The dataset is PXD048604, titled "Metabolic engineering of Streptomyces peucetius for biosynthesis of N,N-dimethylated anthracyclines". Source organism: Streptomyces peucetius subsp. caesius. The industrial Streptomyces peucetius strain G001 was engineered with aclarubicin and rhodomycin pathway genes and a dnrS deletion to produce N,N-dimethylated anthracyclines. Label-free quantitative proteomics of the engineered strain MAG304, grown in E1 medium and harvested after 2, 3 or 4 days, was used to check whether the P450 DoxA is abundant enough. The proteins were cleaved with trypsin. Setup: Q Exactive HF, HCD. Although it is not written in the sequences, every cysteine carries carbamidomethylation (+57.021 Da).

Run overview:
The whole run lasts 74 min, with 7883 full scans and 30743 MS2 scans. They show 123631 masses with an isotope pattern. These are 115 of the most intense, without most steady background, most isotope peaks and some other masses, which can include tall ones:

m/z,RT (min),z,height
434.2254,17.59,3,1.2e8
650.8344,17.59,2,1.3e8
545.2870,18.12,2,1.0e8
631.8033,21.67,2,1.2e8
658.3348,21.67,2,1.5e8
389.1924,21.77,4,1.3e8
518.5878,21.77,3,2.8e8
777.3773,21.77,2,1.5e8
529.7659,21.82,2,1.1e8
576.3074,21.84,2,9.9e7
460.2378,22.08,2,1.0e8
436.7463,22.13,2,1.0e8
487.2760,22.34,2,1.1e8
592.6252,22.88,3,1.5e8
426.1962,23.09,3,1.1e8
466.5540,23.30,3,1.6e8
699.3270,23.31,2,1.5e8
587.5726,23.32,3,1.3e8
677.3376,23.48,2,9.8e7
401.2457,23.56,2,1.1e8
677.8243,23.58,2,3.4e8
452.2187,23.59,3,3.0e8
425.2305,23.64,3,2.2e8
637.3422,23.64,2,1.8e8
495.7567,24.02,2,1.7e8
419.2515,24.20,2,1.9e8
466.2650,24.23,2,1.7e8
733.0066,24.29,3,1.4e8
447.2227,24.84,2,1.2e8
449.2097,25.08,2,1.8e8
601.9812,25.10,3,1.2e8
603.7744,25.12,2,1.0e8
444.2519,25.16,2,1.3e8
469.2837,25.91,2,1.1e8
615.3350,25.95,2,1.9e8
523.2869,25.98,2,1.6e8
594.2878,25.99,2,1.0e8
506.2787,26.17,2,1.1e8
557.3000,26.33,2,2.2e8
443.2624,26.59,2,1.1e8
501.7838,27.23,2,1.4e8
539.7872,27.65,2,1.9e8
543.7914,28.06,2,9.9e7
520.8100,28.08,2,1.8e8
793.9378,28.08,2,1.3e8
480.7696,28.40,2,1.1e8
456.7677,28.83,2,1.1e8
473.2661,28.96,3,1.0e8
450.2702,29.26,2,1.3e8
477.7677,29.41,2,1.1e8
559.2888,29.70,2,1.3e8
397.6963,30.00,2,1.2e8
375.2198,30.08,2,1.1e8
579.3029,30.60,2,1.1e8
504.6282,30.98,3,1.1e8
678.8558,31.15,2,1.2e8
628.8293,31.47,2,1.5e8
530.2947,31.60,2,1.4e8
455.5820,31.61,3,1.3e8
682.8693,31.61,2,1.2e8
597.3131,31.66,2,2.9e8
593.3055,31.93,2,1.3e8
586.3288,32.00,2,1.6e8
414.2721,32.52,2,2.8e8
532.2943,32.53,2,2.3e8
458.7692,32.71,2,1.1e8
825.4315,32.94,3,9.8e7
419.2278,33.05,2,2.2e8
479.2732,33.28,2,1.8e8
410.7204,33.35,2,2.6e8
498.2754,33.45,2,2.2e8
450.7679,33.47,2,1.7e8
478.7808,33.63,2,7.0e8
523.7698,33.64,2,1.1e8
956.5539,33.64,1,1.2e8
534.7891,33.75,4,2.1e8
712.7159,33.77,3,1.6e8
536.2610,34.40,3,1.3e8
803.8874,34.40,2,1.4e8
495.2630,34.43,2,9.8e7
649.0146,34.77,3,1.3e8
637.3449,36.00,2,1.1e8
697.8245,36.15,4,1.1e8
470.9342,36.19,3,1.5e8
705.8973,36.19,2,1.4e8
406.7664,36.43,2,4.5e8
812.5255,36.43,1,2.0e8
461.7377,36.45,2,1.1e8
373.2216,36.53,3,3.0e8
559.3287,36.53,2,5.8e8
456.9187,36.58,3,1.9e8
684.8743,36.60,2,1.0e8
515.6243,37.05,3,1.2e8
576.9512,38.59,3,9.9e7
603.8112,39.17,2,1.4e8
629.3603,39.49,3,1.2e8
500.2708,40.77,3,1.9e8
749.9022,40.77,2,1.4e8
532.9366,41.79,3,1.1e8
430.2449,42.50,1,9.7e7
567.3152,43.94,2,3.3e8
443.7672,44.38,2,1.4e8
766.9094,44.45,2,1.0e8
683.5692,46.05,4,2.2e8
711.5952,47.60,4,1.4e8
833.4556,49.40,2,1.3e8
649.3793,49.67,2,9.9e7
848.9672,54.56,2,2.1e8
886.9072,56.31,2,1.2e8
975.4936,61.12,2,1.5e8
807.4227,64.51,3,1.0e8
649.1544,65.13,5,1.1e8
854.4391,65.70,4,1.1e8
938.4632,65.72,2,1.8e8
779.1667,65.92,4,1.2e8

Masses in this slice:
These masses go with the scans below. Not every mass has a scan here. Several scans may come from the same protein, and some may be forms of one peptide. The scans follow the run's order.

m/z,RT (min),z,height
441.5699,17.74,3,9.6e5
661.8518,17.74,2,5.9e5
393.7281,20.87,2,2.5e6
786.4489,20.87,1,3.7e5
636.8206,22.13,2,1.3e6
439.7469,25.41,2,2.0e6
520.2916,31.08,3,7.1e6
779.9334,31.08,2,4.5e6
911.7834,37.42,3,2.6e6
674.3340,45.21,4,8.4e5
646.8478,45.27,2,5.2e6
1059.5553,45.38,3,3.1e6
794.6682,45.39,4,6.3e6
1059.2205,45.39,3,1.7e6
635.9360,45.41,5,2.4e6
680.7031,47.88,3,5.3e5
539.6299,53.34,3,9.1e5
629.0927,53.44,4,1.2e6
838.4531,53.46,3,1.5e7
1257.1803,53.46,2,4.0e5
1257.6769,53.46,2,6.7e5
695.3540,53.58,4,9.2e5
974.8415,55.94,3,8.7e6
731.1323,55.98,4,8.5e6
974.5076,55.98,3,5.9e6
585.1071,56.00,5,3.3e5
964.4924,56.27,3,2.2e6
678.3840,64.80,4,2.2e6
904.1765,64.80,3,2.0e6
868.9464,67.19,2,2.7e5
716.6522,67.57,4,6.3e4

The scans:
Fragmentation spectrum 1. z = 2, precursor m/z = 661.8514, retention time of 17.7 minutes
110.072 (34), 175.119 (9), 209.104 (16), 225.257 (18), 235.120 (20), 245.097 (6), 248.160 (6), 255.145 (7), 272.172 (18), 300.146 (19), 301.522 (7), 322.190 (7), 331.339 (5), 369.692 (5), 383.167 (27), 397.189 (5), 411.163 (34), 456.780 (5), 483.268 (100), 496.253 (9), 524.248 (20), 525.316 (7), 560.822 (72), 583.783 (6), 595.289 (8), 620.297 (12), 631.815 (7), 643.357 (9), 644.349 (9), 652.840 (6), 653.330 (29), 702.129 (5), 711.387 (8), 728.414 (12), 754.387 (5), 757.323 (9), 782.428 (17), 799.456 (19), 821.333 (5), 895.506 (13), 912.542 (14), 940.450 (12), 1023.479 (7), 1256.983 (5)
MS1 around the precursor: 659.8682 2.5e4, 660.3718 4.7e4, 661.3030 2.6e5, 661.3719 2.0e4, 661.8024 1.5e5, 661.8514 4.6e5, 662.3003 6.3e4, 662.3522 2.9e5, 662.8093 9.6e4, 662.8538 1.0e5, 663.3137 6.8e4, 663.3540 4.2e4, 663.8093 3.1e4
Explained peaks: 175.119 [y1 +R]; 272.172 [y2 +P]; 728.414 [y7]; 799.456 [y8 +A]; 912.542 [y9 +L]; 560.822 [y11++ +AH]; 411.163 [b4]; 524.248 [b5 +L]; 595.289 [b6 +A]; 255.145 [y2-NH3]; 711.387 [y7-NH3]; 782.428 [y8-NH3]; 895.506 [y9-NH3]; 383.167 [a4]; 496.253 [a5]; 209.104 [int(AH)]; 322.190 [int(AHL)]; 110.072 [imm. H]
Call: SDAHLAATGARPR (firm)

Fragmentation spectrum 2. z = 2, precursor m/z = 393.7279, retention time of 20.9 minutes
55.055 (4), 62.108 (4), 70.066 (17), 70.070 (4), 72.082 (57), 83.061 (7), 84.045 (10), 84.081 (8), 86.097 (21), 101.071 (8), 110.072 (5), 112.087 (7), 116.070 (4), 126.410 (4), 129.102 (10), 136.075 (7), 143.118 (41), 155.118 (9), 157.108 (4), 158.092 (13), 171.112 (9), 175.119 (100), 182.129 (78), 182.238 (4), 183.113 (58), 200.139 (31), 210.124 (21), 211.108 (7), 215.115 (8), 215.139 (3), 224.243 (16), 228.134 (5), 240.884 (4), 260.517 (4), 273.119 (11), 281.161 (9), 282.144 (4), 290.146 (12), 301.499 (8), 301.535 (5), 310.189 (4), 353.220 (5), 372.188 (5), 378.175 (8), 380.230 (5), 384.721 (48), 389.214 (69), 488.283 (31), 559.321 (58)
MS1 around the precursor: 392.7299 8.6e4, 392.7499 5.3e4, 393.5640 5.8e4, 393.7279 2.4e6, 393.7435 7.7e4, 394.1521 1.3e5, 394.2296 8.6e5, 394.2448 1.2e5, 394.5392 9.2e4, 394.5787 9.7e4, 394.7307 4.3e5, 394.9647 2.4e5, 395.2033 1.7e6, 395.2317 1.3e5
Explained peaks: 175.119 [y1 +R]; 290.146 [y2 +D]; 389.214 [y3 +V]; 488.283 [y4 +V]; 559.321 [y5 +A]; 228.134 [b2 +QV]; 157.108 [y1-H2O]; 158.092 [y1-NH3]; 273.119 [y2-NH3]; 372.188 [y3-NH3]; 210.124 [b2-H2O]; 211.108 [b2-NH3]; 281.161 [b3-H2O]; 282.144 [b3-NH3]; 380.230 [b4-H2O]; 101.071 [a1]; 200.139 [a2]; 384.721 [precursor-H2O++]; 143.118 [int(VA-CO)]; 171.112 [int(VA)]; 72.082 [imm. V]; 84.045 [imm. Q-NH3]; 112.087 [imm. R-NH3]
Call: QVAVVDR (firm)

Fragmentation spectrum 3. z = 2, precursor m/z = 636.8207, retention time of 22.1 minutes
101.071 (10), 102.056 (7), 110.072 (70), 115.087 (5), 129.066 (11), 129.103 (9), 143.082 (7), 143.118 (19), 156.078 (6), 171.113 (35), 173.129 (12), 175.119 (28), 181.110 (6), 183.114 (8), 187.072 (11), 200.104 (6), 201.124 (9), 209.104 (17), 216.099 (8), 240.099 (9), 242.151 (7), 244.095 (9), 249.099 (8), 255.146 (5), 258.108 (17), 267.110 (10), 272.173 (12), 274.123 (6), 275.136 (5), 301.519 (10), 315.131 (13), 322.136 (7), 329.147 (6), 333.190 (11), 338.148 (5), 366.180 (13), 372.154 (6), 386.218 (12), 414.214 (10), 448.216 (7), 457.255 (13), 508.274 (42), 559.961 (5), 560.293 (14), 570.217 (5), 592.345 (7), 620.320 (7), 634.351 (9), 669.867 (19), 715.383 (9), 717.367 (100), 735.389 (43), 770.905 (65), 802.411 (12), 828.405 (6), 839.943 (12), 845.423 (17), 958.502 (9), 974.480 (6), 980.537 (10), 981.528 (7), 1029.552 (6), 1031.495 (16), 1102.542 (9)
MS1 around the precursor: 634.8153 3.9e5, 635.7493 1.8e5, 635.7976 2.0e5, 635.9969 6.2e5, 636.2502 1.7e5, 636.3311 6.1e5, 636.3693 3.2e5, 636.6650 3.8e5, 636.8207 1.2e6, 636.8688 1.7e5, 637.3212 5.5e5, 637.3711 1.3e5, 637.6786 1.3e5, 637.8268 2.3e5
Explained peaks: 175.119 [y1 +R]; 272.173 [y2 +P]; 386.218 [y3 +N]; 457.255 [y4 +A]; 620.320 [y5 +Y]; 717.367 [y6 +P]; 845.423 [y7 +Q]; 974.480 [y8 +E]; 1031.495 [y9 +G]; 1102.542 [y10 +A]; 171.113 [b2 +VA]; 242.151 [b3 +A]; 255.146 [y2-NH3]; 828.405 [y7-NH3]; 143.118 [a2]; 200.104 [int(AAG)]; 240.099 [int(AGE-H2O)]; 258.108 [int(AGE)]; 315.131 [int(GEQ)]; 329.147 [int(AAGE)]; 101.071 [imm. Q]; 102.056 [imm. E]
Call: VAAGEQPYANPR (firm)

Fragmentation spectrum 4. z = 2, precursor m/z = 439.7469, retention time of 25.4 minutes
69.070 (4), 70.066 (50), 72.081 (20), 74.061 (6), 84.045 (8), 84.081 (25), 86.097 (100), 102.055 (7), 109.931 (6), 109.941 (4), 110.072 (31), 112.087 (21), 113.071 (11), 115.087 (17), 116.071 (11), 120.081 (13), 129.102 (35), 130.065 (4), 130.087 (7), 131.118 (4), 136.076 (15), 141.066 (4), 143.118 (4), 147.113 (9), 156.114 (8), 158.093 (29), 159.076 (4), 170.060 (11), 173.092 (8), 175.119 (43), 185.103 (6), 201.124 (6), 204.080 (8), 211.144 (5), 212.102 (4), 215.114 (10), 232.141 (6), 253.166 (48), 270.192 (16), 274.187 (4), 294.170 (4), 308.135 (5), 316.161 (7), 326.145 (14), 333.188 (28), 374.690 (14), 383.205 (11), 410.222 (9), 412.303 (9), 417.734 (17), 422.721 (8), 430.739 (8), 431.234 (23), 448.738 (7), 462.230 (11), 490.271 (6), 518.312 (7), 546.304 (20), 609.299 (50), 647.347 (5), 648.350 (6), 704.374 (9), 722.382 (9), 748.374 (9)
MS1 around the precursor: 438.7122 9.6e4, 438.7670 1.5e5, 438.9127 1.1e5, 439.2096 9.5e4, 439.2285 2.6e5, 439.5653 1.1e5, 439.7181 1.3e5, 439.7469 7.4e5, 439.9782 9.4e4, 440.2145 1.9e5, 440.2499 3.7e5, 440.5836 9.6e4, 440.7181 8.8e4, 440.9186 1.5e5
Explained peaks: 175.119 [y1 +R]; 232.141 [y2 +G]; 333.188 [y3 +T]; 462.230 [y4 +E]; 609.299 [y5 +F]; 722.382 [y6 +I]; 270.192 [b2 +RI]; 546.304 [b4 +FE]; 647.347 [b5 +T]; 704.374 [b6 +G]; 158.093 [y1-NH3]; 215.114 [y2-NH3]; 316.161 [y3-NH3]; 253.166 [b2-NH3]; 518.312 [a4]; 430.739 [precursor-H2O++]; 431.234 [precursor-NH3++]; 141.066 [int(TG-H2O)]; 159.076 [int(TG)]; 74.061 [imm. T]; 84.045 [imm. E-H2O]; 86.097 [imm. L/I]; 102.055 [imm. E]; 112.087 [imm. R-NH3]; 120.081 [imm. F]
Call: RIFETGR (firm)

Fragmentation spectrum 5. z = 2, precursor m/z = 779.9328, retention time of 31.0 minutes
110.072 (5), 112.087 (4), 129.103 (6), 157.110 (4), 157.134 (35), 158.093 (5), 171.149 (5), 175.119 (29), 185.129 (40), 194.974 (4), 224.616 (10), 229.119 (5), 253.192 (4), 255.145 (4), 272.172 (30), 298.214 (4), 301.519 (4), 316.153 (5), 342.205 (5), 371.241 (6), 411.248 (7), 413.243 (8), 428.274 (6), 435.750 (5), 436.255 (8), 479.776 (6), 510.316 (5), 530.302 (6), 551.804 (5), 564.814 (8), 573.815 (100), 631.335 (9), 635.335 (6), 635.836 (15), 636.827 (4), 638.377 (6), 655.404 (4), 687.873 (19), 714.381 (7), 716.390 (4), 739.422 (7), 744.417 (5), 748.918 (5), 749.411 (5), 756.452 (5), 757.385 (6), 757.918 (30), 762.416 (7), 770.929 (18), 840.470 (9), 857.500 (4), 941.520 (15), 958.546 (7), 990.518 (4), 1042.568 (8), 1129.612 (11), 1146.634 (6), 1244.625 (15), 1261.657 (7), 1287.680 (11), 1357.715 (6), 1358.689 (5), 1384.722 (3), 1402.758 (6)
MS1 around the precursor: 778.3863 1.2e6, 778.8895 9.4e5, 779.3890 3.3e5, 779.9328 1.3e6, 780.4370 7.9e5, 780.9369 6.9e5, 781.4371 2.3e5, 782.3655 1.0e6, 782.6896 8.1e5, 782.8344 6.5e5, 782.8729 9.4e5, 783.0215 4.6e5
Explained peaks: 175.119 [y1 +R]; 272.172 [y2 +P]; 428.274 [y3 +R]; 655.404 [y5 +QV]; 756.452 [y6 +T]; 857.500 [y7 +T]; 958.546 [y8 +T]; 479.776 [y8++]; 530.302 [y9++ +T]; 1146.634 [y10 +S]; 573.815 [y10++]; 1261.657 [y11 +D]; 631.335 [y11++]; 687.873 [y12++ +L]; 744.417 [y13++ +L]; 185.129 [b2 +AL]; 298.214 [b3 +L]; 413.243 [b4 +D]; 157.110 [y1-H2O]; 158.093 [y1-NH3]; 255.145 [y2-NH3]; 411.248 [y3-NH3]; 510.316 [y4-NH3]; 638.377 [y5-NH3]; 739.422 [y6-NH3]; 840.470 [y7-NH3]; 941.520 [y8-NH3]; 1042.568 [y9-NH3]; 1129.612 [y10-NH3]; 564.814 [y10-H2O++]; 1244.625 [y11-NH3]; 1357.715 [y12-NH3]; 635.836 [b12-NH3++]; 157.134 [a2]; 770.929 [precursor-H2O++]; 229.119 [int(LD)]; 316.153 [int(LDS)]; 342.205 [int(LLD)]; 112.087 [imm. R-NH3]
Call: ALLDSTTTTQVRPR (firm)

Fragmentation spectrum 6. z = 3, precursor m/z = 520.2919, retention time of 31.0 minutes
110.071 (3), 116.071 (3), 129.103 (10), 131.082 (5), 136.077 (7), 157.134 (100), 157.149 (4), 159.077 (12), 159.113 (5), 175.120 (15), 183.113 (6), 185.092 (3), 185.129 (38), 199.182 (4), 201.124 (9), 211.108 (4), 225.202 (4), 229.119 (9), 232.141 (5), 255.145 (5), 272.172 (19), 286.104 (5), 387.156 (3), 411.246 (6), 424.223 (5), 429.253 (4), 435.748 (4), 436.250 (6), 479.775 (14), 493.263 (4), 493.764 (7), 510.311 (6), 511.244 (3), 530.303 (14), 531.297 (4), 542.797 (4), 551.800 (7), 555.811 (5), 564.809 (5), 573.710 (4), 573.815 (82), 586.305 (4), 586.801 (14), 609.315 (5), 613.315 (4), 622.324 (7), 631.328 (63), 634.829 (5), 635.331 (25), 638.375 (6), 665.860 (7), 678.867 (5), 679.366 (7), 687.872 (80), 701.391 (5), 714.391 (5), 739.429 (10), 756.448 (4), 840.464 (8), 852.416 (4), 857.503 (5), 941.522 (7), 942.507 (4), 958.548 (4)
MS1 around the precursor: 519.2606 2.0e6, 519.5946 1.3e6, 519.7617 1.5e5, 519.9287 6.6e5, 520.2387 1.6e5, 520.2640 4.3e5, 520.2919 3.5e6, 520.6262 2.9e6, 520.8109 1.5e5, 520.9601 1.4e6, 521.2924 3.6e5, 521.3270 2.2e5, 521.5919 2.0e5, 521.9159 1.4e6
Same neutral mass as scan 5, at another charge and at about the same time. Recurring here: that scan's y6, y7, y8, y8++, y9++, y10++, y11++ and y12++.
Explained peaks: 175.120 [y1 +R]; 272.172 [y2 +P]; 756.448 [y6]; 857.503 [y7 +T]; 429.253 [y7++]; 958.548 [y8 +T]; 479.775 [y8++]; 530.303 [y9++ +T]; 573.815 [y10++ +S]; 631.328 [y11++ +D]; 687.872 [y12++ +L]; 185.129 [b2 +AL]; 255.145 [y2-NH3]; 411.246 [y3-NH3]; 510.311 [y4-NH3]; 638.375 [y5-NH3]; 739.429 [y6-NH3]; 840.464 [y7-NH3]; 941.522 [y8-NH3]; 564.809 [y10-H2O++]; 622.324 [y11-H2O++]; 678.867 [y12-H2O++]; 679.366 [y12-NH3++]; 157.134 [a2]; 201.124 [int(LD-CO)]; 229.119 [int(LD)]
Call: ALLDSTTTTQVRPR (firm)

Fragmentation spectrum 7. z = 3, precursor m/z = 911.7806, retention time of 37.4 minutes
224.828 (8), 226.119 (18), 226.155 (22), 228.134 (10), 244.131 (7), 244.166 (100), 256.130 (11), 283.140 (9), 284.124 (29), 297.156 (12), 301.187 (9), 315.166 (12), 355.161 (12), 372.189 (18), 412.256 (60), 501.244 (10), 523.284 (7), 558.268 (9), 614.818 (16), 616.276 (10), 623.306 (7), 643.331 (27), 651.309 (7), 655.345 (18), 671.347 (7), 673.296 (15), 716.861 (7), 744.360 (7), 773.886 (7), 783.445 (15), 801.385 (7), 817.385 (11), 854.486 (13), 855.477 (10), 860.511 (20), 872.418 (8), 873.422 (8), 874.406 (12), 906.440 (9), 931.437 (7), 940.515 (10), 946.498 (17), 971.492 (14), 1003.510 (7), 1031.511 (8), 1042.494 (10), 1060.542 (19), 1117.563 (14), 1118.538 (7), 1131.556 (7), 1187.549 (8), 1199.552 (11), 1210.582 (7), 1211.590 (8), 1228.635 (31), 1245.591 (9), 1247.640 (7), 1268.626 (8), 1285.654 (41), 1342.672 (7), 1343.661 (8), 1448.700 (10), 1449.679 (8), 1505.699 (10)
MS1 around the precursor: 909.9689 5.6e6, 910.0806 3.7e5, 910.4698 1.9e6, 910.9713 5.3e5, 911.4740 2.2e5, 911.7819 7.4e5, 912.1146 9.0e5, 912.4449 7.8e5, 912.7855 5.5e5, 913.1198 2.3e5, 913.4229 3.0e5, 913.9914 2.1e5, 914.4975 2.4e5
Explained peaks: no ion series assigned
Call: unidentified

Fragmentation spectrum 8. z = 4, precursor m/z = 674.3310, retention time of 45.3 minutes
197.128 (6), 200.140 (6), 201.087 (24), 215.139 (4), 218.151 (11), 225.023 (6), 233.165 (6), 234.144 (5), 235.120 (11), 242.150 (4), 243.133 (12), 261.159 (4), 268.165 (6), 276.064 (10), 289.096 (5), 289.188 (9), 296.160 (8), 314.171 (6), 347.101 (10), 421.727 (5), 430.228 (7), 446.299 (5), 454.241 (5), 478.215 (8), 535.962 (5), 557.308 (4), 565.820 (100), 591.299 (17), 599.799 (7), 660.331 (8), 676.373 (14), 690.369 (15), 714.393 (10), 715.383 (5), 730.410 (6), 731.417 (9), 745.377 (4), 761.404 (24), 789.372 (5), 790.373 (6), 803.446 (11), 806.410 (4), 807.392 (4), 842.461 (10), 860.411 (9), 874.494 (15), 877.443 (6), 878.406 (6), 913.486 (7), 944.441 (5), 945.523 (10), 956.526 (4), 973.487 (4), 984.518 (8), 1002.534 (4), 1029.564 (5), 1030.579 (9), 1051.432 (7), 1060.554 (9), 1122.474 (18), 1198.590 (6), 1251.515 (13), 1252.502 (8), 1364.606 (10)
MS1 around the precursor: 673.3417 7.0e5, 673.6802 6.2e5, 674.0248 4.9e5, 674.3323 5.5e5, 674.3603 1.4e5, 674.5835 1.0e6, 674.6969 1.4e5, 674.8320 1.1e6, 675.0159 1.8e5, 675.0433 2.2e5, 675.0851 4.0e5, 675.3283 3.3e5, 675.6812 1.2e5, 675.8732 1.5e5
Explained peaks: 218.151 [y2 +AK]; 289.188 [y3 +A]; 565.820 [y10++]; 745.377 [y13++ +DED]; 201.087 [b2 +EA]; 314.171 [b3 +L]; 200.140 [y2-H2O]; 557.308 [y10-NH3++]; 296.160 [b3-H2O]; 944.441 [b8-H2O]; 454.241 [int(PRAE)]; 714.393 [int(PRAELF)]
Call: EALEAYREATADEDPRAELFQAAK (good)

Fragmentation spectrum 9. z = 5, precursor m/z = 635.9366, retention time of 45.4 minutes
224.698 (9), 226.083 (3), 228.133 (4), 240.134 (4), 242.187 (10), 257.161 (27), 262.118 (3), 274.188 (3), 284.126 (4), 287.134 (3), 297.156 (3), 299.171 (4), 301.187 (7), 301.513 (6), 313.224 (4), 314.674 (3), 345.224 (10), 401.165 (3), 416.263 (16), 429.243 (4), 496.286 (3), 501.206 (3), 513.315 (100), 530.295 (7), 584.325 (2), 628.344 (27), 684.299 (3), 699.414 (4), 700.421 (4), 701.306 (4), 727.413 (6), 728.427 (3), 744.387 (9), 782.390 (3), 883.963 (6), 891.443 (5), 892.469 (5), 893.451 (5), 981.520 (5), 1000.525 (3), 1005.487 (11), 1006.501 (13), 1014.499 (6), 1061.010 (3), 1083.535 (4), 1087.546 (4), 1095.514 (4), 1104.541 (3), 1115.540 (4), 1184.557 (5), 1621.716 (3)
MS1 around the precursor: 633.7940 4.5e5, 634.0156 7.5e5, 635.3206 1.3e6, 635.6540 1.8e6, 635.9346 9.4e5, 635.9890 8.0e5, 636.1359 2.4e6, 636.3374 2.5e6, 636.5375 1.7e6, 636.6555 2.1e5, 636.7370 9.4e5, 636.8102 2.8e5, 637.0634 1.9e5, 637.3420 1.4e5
Explained peaks: 274.188 [y2 +VR]; 345.224 [y3 +A]; 416.263 [y4 +A]; 513.315 [y5 +P]; 257.161 [y5++]; 628.344 [y6 +D]; 314.674 [y6++]; 727.413 [y7 +V]; 242.187 [b2 +LK]; 313.224 [b3 +A]; 981.520 [b19++]; 496.286 [y5-NH3]; 240.134 [int(PAA)]; 262.118 [int(GGF)]; 284.126 [int(DPA)]; 401.165 [int(IGDD)]
Call: LKAAASKAEEFTTGGFRPVIGDDSVDPAAVR (good)
Likely co-fragmented peptide: SLEENQVVNFDVTQGPK, 3+, precursor 635.32. Ions: 301.187 [y3]; 429.243 [y4]; 530.295 [y5]; 701.306 [b6]; 744.387 [y7]

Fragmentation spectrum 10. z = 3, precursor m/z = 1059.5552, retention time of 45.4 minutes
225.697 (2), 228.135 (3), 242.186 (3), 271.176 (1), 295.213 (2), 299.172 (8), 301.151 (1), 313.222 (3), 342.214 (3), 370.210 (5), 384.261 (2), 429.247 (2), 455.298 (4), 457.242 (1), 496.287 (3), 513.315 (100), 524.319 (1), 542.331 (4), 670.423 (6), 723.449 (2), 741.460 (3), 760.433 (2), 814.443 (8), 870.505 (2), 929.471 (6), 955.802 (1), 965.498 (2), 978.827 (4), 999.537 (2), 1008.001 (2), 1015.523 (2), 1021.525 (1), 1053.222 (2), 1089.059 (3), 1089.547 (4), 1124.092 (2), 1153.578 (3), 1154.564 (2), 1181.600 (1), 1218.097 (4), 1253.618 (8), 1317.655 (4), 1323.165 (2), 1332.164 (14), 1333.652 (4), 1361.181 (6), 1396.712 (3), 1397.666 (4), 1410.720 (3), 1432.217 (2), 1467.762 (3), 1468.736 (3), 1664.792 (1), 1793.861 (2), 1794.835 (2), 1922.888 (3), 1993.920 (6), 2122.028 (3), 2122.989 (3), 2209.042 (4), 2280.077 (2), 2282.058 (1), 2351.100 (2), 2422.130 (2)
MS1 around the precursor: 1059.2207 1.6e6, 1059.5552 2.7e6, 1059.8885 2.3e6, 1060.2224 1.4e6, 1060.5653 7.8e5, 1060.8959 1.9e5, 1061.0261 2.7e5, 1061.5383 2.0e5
Explained peaks: 513.315 [y5]; 814.443 [y8 +SVD]; 929.471 [y9 +D]; 1410.720 [y14]; 1015.523 [y20++]; 1089.059 [y21++ +F]; 1153.578 [y22++ +E]; 1218.097 [y23++ +E]; 1253.618 [y24++ +A]; 1317.655 [y25++ +K]; 1361.181 [y26++ +S]; 1396.712 [y27++ +A]; 1432.217 [y28++ +A]; 978.827 [y29+++ +A]; 1021.525 [y30+++ +K]; 242.186 [b2 +LK]; 313.222 [b3 +A]; 384.261 [b4 +A]; 455.298 [b5 +A]; 542.331 [b6 +S]; 670.423 [b7 +K]; 741.460 [b8 +A]; 870.505 [b9 +E]; 999.537 [b10 +E]; 1124.092 [b22++]; 1181.600 [b23++ +D]; 1332.164 [b26++ +SVD]; 496.287 [y5-NH3]; 295.213 [b3-H2O]; 524.319 [b6-H2O]; 723.449 [b8-H2O]; 1323.165 [b26-H2O++]; 1053.222 [precursor-H2O+++]; 271.176 [int(KAA)]; 301.151 [int(AAAS)]; 342.214 [int(KAAA)]
Call: LKAAASKAEEFTTGGFRPVIGDDSVDPAAVR as its M+1 isotope (good)

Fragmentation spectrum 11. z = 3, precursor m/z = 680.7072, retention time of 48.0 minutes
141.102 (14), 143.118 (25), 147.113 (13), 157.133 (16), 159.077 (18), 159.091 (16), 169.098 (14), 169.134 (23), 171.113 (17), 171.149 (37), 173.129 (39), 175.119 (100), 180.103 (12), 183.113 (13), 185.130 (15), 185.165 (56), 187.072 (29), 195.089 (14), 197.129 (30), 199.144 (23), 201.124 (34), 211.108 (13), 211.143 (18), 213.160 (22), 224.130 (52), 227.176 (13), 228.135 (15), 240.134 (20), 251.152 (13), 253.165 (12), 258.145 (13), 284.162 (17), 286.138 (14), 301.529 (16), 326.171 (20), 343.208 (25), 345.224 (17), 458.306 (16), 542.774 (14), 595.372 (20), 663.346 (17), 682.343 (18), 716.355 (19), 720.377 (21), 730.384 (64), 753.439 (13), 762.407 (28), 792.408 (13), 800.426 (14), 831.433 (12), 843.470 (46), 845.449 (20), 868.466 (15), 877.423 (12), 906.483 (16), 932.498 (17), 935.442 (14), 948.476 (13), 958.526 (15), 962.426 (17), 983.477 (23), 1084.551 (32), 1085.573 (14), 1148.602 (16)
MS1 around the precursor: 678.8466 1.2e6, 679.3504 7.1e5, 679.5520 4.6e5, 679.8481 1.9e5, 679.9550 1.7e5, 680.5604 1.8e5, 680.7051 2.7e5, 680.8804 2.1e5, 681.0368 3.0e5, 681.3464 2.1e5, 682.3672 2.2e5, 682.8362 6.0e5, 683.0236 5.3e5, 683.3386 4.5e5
Explained peaks: 175.119 [y1 +R]; 345.224 [y3 +AV]; 458.306 [y4 +L]; 595.372 [y5 +H]; 753.439 [y7 +GT]; 868.466 [y8 +D]; 983.477 [y9 +D]; 1084.551 [y10 +T]; 542.774 [y10++]; 720.377 [y13++ +ELL]; 730.384 [b6]; 843.470 [b7 +L]; 253.165 [b2-NH3]
Call: IRYPAELLTDDGTHLAVR (good)

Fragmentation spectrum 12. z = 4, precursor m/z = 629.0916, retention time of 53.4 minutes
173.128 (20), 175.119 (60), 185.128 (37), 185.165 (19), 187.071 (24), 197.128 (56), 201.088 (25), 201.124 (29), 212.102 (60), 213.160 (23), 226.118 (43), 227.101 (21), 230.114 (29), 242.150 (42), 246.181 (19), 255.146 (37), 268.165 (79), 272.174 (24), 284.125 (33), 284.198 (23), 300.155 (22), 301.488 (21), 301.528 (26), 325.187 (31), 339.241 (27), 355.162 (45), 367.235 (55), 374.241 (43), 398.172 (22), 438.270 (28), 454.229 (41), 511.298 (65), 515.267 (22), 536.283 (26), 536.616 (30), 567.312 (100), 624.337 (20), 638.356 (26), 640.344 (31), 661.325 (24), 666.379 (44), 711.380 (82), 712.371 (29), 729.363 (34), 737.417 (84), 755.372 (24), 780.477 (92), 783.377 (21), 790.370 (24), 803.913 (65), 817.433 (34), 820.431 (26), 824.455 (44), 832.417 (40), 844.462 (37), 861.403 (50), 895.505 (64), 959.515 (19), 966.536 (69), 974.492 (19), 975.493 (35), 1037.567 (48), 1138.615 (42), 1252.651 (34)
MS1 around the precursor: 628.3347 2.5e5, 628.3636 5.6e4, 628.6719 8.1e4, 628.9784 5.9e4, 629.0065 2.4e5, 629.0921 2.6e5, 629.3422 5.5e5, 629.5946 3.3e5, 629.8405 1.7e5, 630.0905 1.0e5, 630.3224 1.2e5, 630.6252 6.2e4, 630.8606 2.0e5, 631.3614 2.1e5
Explained peaks: 246.181 [y2 +VK]; 374.241 [y4 +GA]; 511.298 [y5 +H]; 640.344 [y6 +E]; 711.380 [y7 +A]; 824.455 [y8 +L]; 895.505 [y9 +A]; 966.536 [y10 +A]; 1037.567 [y11 +A]; 1138.615 [y12 +T]; 1252.651 [y13 +N]; 755.372 [y16++ +GAE]; 803.913 [y17++ +P]; 536.283 [y17+++]; 832.417 [y18++ +G]; 300.155 [b3 +IGE]; 567.312 [b6 +PVA]; 666.379 [b7 +V]; 737.417 [b8 +A]; 212.102 [int(GPG)]; 226.118 [int(PGA)]; 242.150 [int(AVA)]; 268.165 [int(PVA)]; 284.125 [int(GEP)]; 284.198 [int(VAL)]; 325.187 [int(LGPG)]; 355.162 [int(PGAE)]; 367.235 [int(PVAV)]; 438.270 [int(PVAVA)]; 536.616 [y17+++ iso1]
Call: IGEPVAVALGPGAENTAAALAEHGAVK (firm)

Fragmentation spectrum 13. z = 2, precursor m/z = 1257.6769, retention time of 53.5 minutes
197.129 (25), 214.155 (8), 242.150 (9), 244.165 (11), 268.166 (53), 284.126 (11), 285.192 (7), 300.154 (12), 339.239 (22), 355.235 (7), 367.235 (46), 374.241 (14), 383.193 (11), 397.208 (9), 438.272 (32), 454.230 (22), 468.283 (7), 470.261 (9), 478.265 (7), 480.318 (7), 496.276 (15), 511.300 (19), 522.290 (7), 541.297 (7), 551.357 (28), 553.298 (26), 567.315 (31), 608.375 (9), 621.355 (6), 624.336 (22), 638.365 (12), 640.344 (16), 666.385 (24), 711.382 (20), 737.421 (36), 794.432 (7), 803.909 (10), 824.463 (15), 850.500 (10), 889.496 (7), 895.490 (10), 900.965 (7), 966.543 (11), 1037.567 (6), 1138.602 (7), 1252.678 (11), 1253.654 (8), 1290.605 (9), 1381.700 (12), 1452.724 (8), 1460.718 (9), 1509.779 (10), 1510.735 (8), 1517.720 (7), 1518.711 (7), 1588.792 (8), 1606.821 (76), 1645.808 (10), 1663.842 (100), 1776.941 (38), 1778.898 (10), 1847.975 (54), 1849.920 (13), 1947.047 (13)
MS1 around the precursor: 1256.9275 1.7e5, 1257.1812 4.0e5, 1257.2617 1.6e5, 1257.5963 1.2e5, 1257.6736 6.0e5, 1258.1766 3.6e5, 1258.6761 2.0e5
Explained peaks: 374.241 [y4]; 511.300 [y5 +H]; 640.344 [y6 +E]; 711.382 [y7 +A]; 824.463 [y8 +L]; 895.490 [y9 +A]; 966.543 [y10 +A]; 1037.567 [y11 +A]; 1138.602 [y12 +T]; 1252.678 [y13 +N]; 1381.700 [y14 +E]; 1452.724 [y15 +A]; 1509.779 [y16 +G]; 1606.821 [y17 +P]; 803.909 [y17++]; 1663.842 [y18 +G]; 1776.941 [y19 +L]; 1847.975 [y20 +A]; 1947.047 [y21 +V]; 300.154 [b3 +IGE]; 397.208 [b4 +P]; 496.276 [b5 +V]; 567.315 [b6 +A]; 666.385 [b7 +V]; 737.421 [b8 +A]; 850.500 [b9 +L]; 1588.792 [y17-H2O]; 1645.808 [y18-H2O]; 478.265 [b5-H2O]; 468.283 [a5]; 197.129 [int(PV)]; 242.150 [int(AVA)]; 268.166 [int(PVA)]; 284.126 [int(GEP)]; 355.235 [int(AVAL)]; 367.235 [int(PVAV)]; 383.193 [int(GEPV)]; 438.272 [int(PVAVA)]; 551.357 [int(PVAVAL)]
Call: IGEPVAVALGPGAENTAAALAEHGAVK as its M+1 isotope (firm)

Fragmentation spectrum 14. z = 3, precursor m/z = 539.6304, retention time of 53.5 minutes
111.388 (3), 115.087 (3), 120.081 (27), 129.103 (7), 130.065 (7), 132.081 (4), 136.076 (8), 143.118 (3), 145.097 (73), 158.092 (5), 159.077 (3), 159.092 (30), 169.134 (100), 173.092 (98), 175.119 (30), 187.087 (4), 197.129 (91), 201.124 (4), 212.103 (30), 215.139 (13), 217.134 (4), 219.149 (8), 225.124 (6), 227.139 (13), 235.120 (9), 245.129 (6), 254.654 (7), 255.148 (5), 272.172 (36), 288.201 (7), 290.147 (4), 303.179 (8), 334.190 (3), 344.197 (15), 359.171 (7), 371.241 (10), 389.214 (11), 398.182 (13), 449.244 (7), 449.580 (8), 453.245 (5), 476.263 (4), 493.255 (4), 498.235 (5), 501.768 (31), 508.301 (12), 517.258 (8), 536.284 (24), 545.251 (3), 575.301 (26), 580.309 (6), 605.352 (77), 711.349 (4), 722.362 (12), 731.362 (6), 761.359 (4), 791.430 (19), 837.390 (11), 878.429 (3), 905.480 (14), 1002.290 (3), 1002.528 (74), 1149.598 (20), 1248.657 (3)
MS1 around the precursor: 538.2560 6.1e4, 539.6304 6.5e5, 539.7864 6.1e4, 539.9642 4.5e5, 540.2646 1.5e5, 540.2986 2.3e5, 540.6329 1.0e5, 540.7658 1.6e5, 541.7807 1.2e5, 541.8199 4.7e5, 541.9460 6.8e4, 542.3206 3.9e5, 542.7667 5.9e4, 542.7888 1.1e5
Explained peaks: 175.119 [y1 +R]; 272.172 [y2 +P]; 371.241 [y3 +V]; 508.301 [y4 +H]; 254.654 [y4++]; 605.352 [y5 +P]; 303.179 [y5++]; 791.430 [y6 +W]; 905.480 [y7 +N]; 453.245 [y7++]; 1002.528 [y8 +P]; 501.768 [y8++]; 1149.598 [y9 +F]; 575.301 [y9++]; 1248.657 [y10 +V]; 449.244 [y11+++ +P]; 173.092 [b2 +TA]; 158.092 [y1-NH3]; 255.148 [y2-NH3]; 493.255 [y8-NH3++]; 145.097 [a2]; 169.134 [int(VP-CO)]; 197.129 [int(VP)]; 212.103 [int(PN)]; 217.134 [int(FP-CO)]; 235.120 [int(PH)]; 245.129 [int(FP)]; 334.190 [int(PHV)]; 344.197 [int(PVF)]; 359.171 [int(FPN)]; 398.182 [int(PNW)]; 545.251 [int(FPNW)]; 731.362 [int(PNWPHV)]; 120.081 [imm. F]; 159.092 [imm. W]; 449.580 [y11+++ iso1]
Call: TAVPVFPNWPHVPR (firm)

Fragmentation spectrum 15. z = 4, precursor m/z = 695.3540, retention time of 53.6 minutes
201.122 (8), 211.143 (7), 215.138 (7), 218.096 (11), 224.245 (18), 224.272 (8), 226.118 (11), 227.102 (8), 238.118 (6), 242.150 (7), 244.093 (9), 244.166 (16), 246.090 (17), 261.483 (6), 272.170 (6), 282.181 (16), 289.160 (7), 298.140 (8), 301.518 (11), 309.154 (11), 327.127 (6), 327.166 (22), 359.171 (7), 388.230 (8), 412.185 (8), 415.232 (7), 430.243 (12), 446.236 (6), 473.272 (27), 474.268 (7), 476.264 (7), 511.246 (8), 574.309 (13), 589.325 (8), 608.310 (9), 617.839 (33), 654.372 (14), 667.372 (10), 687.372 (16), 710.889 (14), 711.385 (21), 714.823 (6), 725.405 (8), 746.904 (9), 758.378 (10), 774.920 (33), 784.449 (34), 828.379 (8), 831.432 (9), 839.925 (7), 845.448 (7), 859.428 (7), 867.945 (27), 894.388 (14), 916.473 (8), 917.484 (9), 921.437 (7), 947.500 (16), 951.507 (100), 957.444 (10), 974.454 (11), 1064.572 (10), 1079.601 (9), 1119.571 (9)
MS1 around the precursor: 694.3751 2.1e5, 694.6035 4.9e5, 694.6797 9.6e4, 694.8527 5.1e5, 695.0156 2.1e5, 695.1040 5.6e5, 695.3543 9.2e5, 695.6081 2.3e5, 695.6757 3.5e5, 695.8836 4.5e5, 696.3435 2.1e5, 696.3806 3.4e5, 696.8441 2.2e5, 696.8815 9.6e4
Explained peaks: 430.243 [y4]; 589.325 [y10++]; 617.839 [y11++ +G]; 667.372 [y12++ +V]; 710.889 [y13++ +S]; 474.268 [y13+++]; 774.920 [y15++ +GA]; 867.945 [y17++ +GE]; 917.484 [y18++ +V]; 859.428 [y17-NH3++]; 412.185 [b4-H2O]; 511.246 [b5-H2O]; 244.093 [int(ADG)]; 711.385 [y13++ iso1]
Call: VDNTVADGATVGEGASVGPFAYLRPGTR as its M+1 isotope (good)

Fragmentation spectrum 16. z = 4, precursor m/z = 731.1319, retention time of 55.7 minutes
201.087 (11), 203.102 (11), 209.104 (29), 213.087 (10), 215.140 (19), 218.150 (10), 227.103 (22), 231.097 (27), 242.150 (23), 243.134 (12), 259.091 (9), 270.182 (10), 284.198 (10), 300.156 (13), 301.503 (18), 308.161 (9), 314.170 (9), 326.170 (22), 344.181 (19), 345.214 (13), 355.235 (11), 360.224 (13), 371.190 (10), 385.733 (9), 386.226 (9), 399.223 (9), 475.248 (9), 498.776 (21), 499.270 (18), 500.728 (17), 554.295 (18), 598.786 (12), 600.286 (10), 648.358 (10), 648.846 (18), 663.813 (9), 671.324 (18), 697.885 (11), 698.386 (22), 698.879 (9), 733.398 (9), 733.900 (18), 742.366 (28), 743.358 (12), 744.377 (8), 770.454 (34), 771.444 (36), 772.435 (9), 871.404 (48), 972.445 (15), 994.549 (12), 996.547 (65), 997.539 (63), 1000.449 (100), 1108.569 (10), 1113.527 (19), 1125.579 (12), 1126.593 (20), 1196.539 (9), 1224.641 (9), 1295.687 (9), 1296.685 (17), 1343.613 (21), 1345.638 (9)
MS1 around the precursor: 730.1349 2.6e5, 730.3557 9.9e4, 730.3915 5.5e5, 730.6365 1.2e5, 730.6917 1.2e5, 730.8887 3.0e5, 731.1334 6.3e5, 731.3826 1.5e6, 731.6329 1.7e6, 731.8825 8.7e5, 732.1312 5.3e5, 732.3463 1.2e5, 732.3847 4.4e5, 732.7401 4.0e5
Explained peaks: 218.150 [y2 +AK]; 360.224 [y4 +AA]; 770.454 [y8]; 385.733 [y8++]; 996.547 [y10 +PE]; 498.776 [y10++]; 1125.579 [y11 +E]; 1224.641 [y12 +V]; 1295.687 [y13 +A]; 648.358 [y13++]; 697.885 [y14++ +V]; 733.398 [y15++ +A]; 600.286 [b5]; 671.324 [b6 +A]; 742.366 [b7 +A]; 871.404 [b8 +E]; 1000.449 [b9 +E]; 500.728 [b9++]; 1113.527 [b10 +I]; 1343.613 [b12 +TE]; 1108.569 [y11-NH3]; 554.295 [y11-H2O++]; 598.786 [b11-H2O++]; 663.813 [b12-NH3++]; 386.226 [a3]; 972.445 [a9]; 201.087 [int(EA)]; 203.102 [int(TE-CO)]; 213.087 [int(TE-H2O)]; 215.140 [int(IT)]; 227.103 [int(EP)]; 231.097 [int(TE)]; 242.150 [int(AVA)]; 243.134 [int(EI)]; 259.091 [int(EE)]; 270.182 [int(VAV)]; 284.198 [int(IAV)]; 300.156 [int(AVE)]; 308.161 [int(VEP-H2O)]; 314.170 [int(EIA)]; 326.170 [int(VEP)]; 344.181 [int(EIT)]; 355.235 [int(IAVA)]; 399.223 [int(VAVE)]
Call: AWRGEAAEEITEIAVAVEPEPAKNAAAK (firm)

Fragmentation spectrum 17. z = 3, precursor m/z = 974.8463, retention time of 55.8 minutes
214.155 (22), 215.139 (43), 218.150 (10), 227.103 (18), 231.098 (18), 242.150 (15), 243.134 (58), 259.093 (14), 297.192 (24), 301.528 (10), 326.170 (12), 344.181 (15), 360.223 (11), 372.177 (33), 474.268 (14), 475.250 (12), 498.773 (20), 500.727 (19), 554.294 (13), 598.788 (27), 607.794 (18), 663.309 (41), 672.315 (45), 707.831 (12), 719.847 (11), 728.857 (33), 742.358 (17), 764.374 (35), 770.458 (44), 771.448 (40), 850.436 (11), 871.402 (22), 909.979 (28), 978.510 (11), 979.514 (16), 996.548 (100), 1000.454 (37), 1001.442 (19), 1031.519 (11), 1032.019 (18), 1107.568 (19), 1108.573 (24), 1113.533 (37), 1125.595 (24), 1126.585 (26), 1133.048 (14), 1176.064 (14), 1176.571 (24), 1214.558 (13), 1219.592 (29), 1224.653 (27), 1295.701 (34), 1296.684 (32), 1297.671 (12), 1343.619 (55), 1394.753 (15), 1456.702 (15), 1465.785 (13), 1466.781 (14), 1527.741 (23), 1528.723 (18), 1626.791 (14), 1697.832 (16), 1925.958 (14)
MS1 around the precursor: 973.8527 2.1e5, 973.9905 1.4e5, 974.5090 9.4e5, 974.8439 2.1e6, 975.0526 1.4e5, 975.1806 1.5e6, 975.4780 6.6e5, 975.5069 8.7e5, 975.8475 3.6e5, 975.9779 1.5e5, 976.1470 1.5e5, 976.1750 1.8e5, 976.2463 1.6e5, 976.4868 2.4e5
Explained peaks: 218.150 [y2 +AK]; 360.223 [y4 +AA]; 474.268 [y5 +N]; 770.458 [y8 +PAK]; 996.548 [y10 +PE]; 498.773 [y10++]; 1125.595 [y11 +E]; 1224.653 [y12 +V]; 1295.701 [y13 +A]; 1394.753 [y14 +V]; 1465.785 [y15 +A]; 742.358 [b7]; 871.402 [b8 +E]; 1000.454 [b9 +E]; 500.727 [b9++]; 1113.533 [b10 +I]; 1214.558 [b11 +T]; 607.794 [b11++]; 1343.619 [b12 +E]; 672.315 [b12++]; 1456.702 [b13 +I]; 728.857 [b13++]; 1527.741 [b14 +A]; 764.374 [b14++]; 1626.791 [b15 +V]; 1697.832 [b16 +A]; 1925.958 [b18 +VE]; 979.514 [y10-NH3]; 1107.568 [y11-H2O]; 1108.573 [y11-NH3]; 554.294 [y11-H2O++]; 598.788 [b11-H2O++]; 663.309 [b12-H2O++]; 719.847 [b13-H2O++]; 215.139 [int(IT)]; 227.103 [int(EP)]; 231.098 [int(TE)]; 242.150 [int(AVA)]; 243.134 [int(EI)]; 259.093 [int(EE)]; 297.192 [int(PAK)]; 326.170 [int(VEP)]; 344.181 [int(EIT)]; 372.177 [int(EEI)]; 1466.781 [y15 iso1]
Call: AWRGEAAEEITEIAVAVEPEPAKNAAAK as its M+1 isotope (firm)

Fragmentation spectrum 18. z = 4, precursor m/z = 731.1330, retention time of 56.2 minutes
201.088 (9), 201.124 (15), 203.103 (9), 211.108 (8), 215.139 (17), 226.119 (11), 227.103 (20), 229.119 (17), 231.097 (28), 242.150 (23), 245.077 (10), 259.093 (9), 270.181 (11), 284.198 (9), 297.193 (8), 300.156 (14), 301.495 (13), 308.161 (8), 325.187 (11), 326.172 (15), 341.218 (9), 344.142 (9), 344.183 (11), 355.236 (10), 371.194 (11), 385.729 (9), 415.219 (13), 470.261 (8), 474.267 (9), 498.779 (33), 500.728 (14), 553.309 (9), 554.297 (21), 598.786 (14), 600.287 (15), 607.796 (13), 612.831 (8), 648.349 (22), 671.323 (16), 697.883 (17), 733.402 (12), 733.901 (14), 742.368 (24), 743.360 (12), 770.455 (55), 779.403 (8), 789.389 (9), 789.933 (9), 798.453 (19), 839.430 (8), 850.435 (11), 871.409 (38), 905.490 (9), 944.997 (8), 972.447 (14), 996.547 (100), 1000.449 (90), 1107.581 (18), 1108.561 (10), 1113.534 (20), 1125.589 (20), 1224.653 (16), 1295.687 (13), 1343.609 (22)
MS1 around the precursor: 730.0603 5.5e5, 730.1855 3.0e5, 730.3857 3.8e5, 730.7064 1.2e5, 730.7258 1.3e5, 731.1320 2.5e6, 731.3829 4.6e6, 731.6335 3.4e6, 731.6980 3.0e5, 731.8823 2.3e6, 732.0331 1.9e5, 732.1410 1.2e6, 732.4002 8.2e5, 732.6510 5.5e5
Same precursor as scan 16. Recurring here: that scan's y10, y10++, y11, y12, y13, y13++, y14++ and y15++.
Explained peaks: 474.267 [y5]; 770.455 [y8 +PAK]; 385.729 [y8++]; 996.547 [y10 +PE]; 498.779 [y10++]; 1125.589 [y11 +E]; 1224.653 [y12 +V]; 612.831 [y12++]; 1295.687 [y13 +A]; 648.349 [y13++]; 697.883 [y14++ +V]; 733.402 [y15++ +A]; 789.933 [y16++ +I]; 600.287 [b5]; 671.323 [b6 +A]; 742.368 [b7 +A]; 871.409 [b8 +E]; 1000.449 [b9 +E]; 500.728 [b9++]; 1113.534 [b10 +I]; 607.796 [b11++ +T]; 1343.609 [b12 +E]; 201.124 [y2-NH3]; 1107.581 [y11-H2O]; 1108.561 [y11-NH3]; 554.297 [y11-H2O++]; 598.786 [b11-H2O++]; 972.447 [a9]; 201.088 [int(EA)]; 203.103 [int(TE-CO)]; 211.108 [int(VE-H2O)]; 215.139 [int(IT)]; 227.103 [int(EP)]; 229.119 [int(VE)]; 231.097 [int(TE)]; 242.150 [int(AVA)]; 259.093 [int(EE)]; 270.181 [int(VAV)]; 284.198 [int(IAV)]; 297.193 [int(PAK)]; 300.156 [int(AVE)]; 308.161 [int(VEP-H2O)]; 326.172 [int(VEP)]; 341.218 [int(AVAV)]; 344.183 [int(EIT)]; 355.236 [int(IAVA)]; 415.219 [int(TEIA)]; 553.309 [int(PAKNAA)]; 733.901 [y15++ iso1]
Call: AWRGEAAEEITEIAVAVEPEPAKNAAAK (firm)

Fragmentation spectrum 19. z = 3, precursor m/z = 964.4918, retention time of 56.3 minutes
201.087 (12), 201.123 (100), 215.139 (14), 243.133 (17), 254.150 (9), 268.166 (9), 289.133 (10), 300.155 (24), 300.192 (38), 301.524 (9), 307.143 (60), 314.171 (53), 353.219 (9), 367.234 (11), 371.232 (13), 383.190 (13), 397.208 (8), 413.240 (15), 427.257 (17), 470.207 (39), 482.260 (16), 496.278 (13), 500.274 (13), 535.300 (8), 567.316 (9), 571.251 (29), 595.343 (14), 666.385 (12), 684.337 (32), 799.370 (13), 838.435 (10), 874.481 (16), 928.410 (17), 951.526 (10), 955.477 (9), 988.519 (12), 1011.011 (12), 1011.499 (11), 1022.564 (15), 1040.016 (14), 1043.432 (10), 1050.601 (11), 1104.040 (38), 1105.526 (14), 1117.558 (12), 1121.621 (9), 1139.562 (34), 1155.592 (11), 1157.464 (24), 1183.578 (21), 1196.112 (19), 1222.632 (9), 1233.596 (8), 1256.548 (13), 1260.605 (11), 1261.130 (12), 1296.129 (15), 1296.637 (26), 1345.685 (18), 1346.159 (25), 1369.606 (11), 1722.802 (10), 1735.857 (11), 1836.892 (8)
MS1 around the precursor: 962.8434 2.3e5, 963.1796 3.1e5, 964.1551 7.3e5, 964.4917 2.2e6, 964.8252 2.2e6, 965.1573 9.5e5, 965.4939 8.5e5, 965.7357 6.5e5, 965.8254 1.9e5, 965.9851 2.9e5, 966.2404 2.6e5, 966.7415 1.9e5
Explained peaks: 307.143 [y2 +CK]; 470.207 [y3 +Y]; 571.251 [y4 +T]; 684.337 [y5 +L]; 799.370 [y6 +D]; 928.410 [y7 +E]; 1043.432 [y8 +D]; 1157.464 [y9 +N]; 1256.548 [y10 +V]; 1369.606 [y11 +L]; 1735.857 [y15]; 1011.011 [y17++ +ER]; 1104.040 [y19++ +GE]; 1139.562 [y20++ +A]; 1196.112 [y21++ +L]; 1260.605 [y22++ +E]; 1296.129 [y23++ +A]; 1345.685 [y24++ +V]; 201.123 [b2 +TV]; 300.192 [b3 +V]; 371.232 [b4 +A]; 500.274 [b5 +E]; 1155.592 [b11]; 289.133 [y2-H2O]; 353.219 [b4-H2O]; 482.260 [b5-H2O]; 595.343 [b6-H2O]; 666.385 [b7-H2O]; 201.087 [int(AE)]; 215.139 [int(LT)]; 243.133 [int(EL)]; 268.166 [int(PGL)]; 300.155 [int(VAE)]; 314.171 [int(AEL)]; 367.234 [int(PGLV)]; 413.240 [int(VAEL)]; 1296.637 [y23++ iso1]
Call: TVVAELAGEERPGLVLVNDEDLTYCK as its M+1 isotope (good)

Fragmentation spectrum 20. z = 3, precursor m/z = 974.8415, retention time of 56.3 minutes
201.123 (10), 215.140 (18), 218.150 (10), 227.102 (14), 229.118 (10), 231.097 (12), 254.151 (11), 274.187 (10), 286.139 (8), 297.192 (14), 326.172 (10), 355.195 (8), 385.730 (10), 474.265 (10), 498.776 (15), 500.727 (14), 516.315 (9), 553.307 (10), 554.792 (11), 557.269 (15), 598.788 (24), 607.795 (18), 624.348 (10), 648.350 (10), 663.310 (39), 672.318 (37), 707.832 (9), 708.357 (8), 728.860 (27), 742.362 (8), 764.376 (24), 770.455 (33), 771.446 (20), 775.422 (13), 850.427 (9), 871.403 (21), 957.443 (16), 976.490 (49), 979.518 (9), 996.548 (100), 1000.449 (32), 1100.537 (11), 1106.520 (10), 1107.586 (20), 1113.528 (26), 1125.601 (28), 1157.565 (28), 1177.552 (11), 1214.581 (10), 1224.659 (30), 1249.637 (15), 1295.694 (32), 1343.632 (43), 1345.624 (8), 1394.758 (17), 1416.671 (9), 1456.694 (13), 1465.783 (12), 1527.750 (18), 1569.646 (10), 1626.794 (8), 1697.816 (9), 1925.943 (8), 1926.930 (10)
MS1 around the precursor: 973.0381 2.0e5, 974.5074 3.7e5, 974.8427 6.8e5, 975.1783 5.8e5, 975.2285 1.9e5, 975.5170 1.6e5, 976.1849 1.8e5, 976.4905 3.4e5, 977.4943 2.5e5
Explained peaks: 218.150 [y2 +AK]; 474.265 [y5 +NAA]; 770.455 [y8 +PAK]; 385.730 [y8++]; 996.548 [y10 +PE]; 498.776 [y10++]; 1125.601 [y11 +E]; 1224.659 [y12 +V]; 1295.694 [y13 +A]; 648.350 [y13++]; 1394.758 [y14 +V]; 1465.783 [y15 +A]; 742.362 [b7]; 871.403 [b8 +E]; 1000.449 [b9 +E]; 500.727 [b9++]; 1113.528 [b10 +I]; 557.269 [b10++]; 1214.581 [b11 +T]; 607.795 [b11++]; 1343.632 [b12 +E]; 672.318 [b12++]; 1456.694 [b13 +I]; 728.860 [b13++]; 1527.750 [b14 +A]; 764.376 [b14++]; 1626.794 [b15 +V]; 1925.943 [b18 +AVE]; 201.123 [y2-NH3]; 979.518 [y10-NH3]; 1107.586 [y11-H2O]; 554.792 [y11-NH3++]; 598.788 [b11-H2O++]; 663.310 [b12-H2O++]; 215.140 [int(IT)]; 227.102 [int(EP)]; 229.118 [int(VE)]; 231.097 [int(TE)]; 297.192 [int(PAK)]; 326.172 [int(VEP)]; 553.307 [int(PAKNAA)]
Call: AWRGEAAEEITEIAVAVEPEPAKNAAAK as its M+1 isotope (firm)

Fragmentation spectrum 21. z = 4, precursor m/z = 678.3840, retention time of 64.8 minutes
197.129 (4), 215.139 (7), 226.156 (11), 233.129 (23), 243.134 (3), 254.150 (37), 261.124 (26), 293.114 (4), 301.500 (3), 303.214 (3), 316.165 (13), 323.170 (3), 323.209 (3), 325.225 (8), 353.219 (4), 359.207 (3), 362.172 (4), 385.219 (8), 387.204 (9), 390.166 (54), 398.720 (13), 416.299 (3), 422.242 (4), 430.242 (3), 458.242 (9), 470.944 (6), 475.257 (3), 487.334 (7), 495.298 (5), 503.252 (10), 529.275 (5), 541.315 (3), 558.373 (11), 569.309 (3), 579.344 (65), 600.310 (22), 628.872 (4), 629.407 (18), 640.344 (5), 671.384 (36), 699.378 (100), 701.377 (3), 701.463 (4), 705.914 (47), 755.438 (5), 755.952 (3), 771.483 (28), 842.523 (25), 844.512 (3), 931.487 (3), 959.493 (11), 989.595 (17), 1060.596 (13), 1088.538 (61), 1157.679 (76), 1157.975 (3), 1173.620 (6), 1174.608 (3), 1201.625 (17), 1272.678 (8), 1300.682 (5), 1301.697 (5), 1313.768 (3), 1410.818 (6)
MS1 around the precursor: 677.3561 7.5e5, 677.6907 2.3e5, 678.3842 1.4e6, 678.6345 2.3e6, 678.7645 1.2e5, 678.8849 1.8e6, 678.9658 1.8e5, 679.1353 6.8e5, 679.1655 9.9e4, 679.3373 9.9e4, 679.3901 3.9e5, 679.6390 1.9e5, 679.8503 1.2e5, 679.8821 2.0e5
Explained peaks: 303.214 [y2 +KR]; 416.299 [y3 +L]; 487.334 [y4 +A]; 558.373 [y5 +A]; 629.407 [y6 +A]; 771.483 [y8 +AA]; 842.523 [y9 +A]; 989.595 [y10 +F]; 495.298 [y10++]; 1157.679 [y12 +PA]; 579.344 [y12++]; 628.872 [y13++ +V]; 1313.768 [y14 +G]; 1410.818 [y15 +P]; 705.914 [y15++]; 470.944 [y15+++]; 671.384 [y20+++]; 385.219 [b3 +RLD]; 600.310 [b6 +SAG]; 699.378 [b7 +V]; 398.720 [b8++ +P]; 959.493 [b9 +Y]; 1088.538 [b10 +E]; 1201.625 [b11 +I]; 1300.682 [b12 +V]; 1173.620 [a11]; 197.129 [int(VP)]; 215.139 [int(EI-CO)]; 233.129 [int(PY-CO)]; 243.134 [int(EI)]; 254.150 [int(GVP)]; 261.124 [int(PY)]; 293.114 [int(YE)]; 316.165 [int(PAF)]; 353.219 [int(VPGV)]; 387.204 [int(PAFA)]; 390.166 [int(PYE)]; 422.242 [int(PGVPA)]; 458.242 [int(PAFAA)]; 503.252 [int(PYEI)]; 529.275 [int(PAFAAA)]; 569.309 [int(PGVPAF)]
Call: RLDSAGVPYEIVPGVPAFAAAAAALKR (firm)

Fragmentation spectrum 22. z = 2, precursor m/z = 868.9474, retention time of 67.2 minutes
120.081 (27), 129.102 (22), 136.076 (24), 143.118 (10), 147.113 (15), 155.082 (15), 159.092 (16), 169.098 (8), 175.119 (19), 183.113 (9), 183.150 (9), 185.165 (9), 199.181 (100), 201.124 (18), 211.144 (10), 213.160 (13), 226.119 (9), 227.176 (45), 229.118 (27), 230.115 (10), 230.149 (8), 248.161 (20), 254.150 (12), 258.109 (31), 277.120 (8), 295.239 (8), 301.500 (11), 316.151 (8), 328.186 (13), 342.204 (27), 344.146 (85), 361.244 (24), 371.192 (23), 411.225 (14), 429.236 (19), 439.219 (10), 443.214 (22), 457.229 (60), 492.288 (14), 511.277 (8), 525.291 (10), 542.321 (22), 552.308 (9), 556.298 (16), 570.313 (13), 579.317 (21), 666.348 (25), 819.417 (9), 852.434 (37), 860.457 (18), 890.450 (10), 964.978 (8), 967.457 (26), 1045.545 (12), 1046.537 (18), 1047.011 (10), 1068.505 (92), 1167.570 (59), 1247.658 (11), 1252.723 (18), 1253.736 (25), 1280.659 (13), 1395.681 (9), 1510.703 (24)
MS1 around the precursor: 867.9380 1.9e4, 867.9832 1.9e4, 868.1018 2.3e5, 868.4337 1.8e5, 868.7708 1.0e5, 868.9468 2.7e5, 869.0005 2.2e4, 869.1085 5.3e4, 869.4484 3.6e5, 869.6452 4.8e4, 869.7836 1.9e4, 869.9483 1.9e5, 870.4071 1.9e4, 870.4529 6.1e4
Explained peaks: 147.113 [y1 +K]; 248.161 [y2 +T]; 361.244 [y3 +L]; 492.288 [y4 +M]; 579.317 [y5 +S]; 666.348 [y6 +S]; 852.434 [y7 +W]; 967.457 [y8 +D]; 1068.505 [y9 +T]; 1167.570 [y10 +V]; 1280.659 [y11 +L]; 1395.681 [y12 +D]; 1510.703 [y13 +D]; 227.176 [b2 +LL]; 342.204 [b3 +D]; 457.229 [b4 +D]; 570.313 [b5 +L]; 129.102 [y1-H2O]; 230.149 [y2-H2O]; 439.219 [b4-H2O]; 552.308 [b5-H2O]; 199.181 [a2]; 429.236 [a4]; 542.321 [a5]; 183.113 [int(VT-H2O)]; 185.165 [int(LV-CO)]; 201.124 [int(VT)]; 213.160 [int(LV)]; 229.118 [int(LD)]; 316.151 [int(VTD)]; 328.186 [int(DLV)]; 344.146 [int(LDD)]; 443.214 [int(DDLV)]; 159.092 [imm. W]
Call: LLDDLVTDWSSMLTK (firm)
Source protein: AG2 protein (OGH68_27095, A0ABY6IFQ6)

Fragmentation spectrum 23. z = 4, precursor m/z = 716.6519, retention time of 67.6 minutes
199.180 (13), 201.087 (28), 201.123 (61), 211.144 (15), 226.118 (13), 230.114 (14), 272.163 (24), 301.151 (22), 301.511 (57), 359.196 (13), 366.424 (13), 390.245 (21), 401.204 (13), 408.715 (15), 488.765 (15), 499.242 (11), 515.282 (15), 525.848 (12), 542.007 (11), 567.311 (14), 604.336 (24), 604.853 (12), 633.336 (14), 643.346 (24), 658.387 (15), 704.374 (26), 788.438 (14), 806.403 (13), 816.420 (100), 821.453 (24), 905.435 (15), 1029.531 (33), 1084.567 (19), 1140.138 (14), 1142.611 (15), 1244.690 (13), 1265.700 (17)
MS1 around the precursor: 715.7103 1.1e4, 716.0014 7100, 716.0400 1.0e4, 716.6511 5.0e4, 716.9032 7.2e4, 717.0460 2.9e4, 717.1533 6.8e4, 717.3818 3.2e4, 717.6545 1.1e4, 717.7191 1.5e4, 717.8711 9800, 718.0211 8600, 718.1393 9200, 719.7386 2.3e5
Explained peaks: 390.245 [y3 +KSR]; 604.336 [y5 +VD]; 816.420 [y7 +PD]; 408.715 [y7++]; 1029.531 [y9 +NV]; 1142.611 [y10 +I]; 1140.138 [y20++]; 201.123 [b2 +SL]; 272.163 [b3 +A]; 401.204 [b4 +E]; 567.311 [b6-H2O]; 201.087 [int(AE)]; 211.144 [int(LP)]; 226.118 [int(PQ)]
Call: SLAELAAVMERLPQVLINVPDVDKSR (good)

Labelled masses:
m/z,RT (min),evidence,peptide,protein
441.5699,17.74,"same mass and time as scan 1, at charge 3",SDAHLAATGARPR,-
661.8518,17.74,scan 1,SDAHLAATGARPR,-
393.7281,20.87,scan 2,QVAVVDR,-
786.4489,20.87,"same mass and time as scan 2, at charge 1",QVAVVDR,-
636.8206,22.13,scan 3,VAAGEQPYANPR,-
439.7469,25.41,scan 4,RIFETGR,-
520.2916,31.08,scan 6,ALLDSTTTTQVRPR,-
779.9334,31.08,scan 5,ALLDSTTTTQVRPR,-
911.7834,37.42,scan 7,unknown,-
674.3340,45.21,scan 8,EALEAYREATADEDPRAELFQAAK,-
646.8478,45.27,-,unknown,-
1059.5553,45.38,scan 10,LKAAASKAEEFTTGGFRPVIGDDSVDPAAVR as its M+1 isotope,-
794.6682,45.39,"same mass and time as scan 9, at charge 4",LKAAASKAEEFTTGGFRPVIGDDSVDPAAVR,-
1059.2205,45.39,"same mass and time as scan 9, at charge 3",LKAAASKAEEFTTGGFRPVIGDDSVDPAAVR,-
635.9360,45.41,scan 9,LKAAASKAEEFTTGGFRPVIGDDSVDPAAVR,-
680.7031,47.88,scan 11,IRYPAELLTDDGTHLAVR,-
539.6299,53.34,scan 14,TAVPVFPNWPHVPR,-
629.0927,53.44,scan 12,IGEPVAVALGPGAENTAAALAEHGAVK,-
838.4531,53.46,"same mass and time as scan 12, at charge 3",IGEPVAVALGPGAENTAAALAEHGAVK,-
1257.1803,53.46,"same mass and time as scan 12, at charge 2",IGEPVAVALGPGAENTAAALAEHGAVK,-
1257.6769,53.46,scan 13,IGEPVAVALGPGAENTAAALAEHGAVK as its M+1 isotope,-
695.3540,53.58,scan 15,VDNTVADGATVGEGASVGPFAYLRPGTR as its M+1 isotope,-
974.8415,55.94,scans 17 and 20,AWRGEAAEEITEIAVAVEPEPAKNAAAK as its M+1 isotope,-
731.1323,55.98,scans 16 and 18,AWRGEAAEEITEIAVAVEPEPAKNAAAK,-
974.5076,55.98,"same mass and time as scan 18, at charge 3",AWRGEAAEEITEIAVAVEPEPAKNAAAK,-
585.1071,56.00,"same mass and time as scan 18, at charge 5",AWRGEAAEEITEIAVAVEPEPAKNAAAK,-
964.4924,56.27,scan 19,TVVAELAGEERPGLVLVNDEDLTYCK as its M+1 isotope,-
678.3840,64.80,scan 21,RLDSAGVPYEIVPGVPAFAAAAAALKR,-
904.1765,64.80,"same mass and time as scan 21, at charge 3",RLDSAGVPYEIVPGVPAFAAAAAALKR,-
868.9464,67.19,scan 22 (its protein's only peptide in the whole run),LLDDLVTDWSSMLTK,AG2 protein (A0ABY6IFQ6) (rests on one peptide)
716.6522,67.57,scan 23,SLAELAAVMERLPQVLINVPDVDKSR,-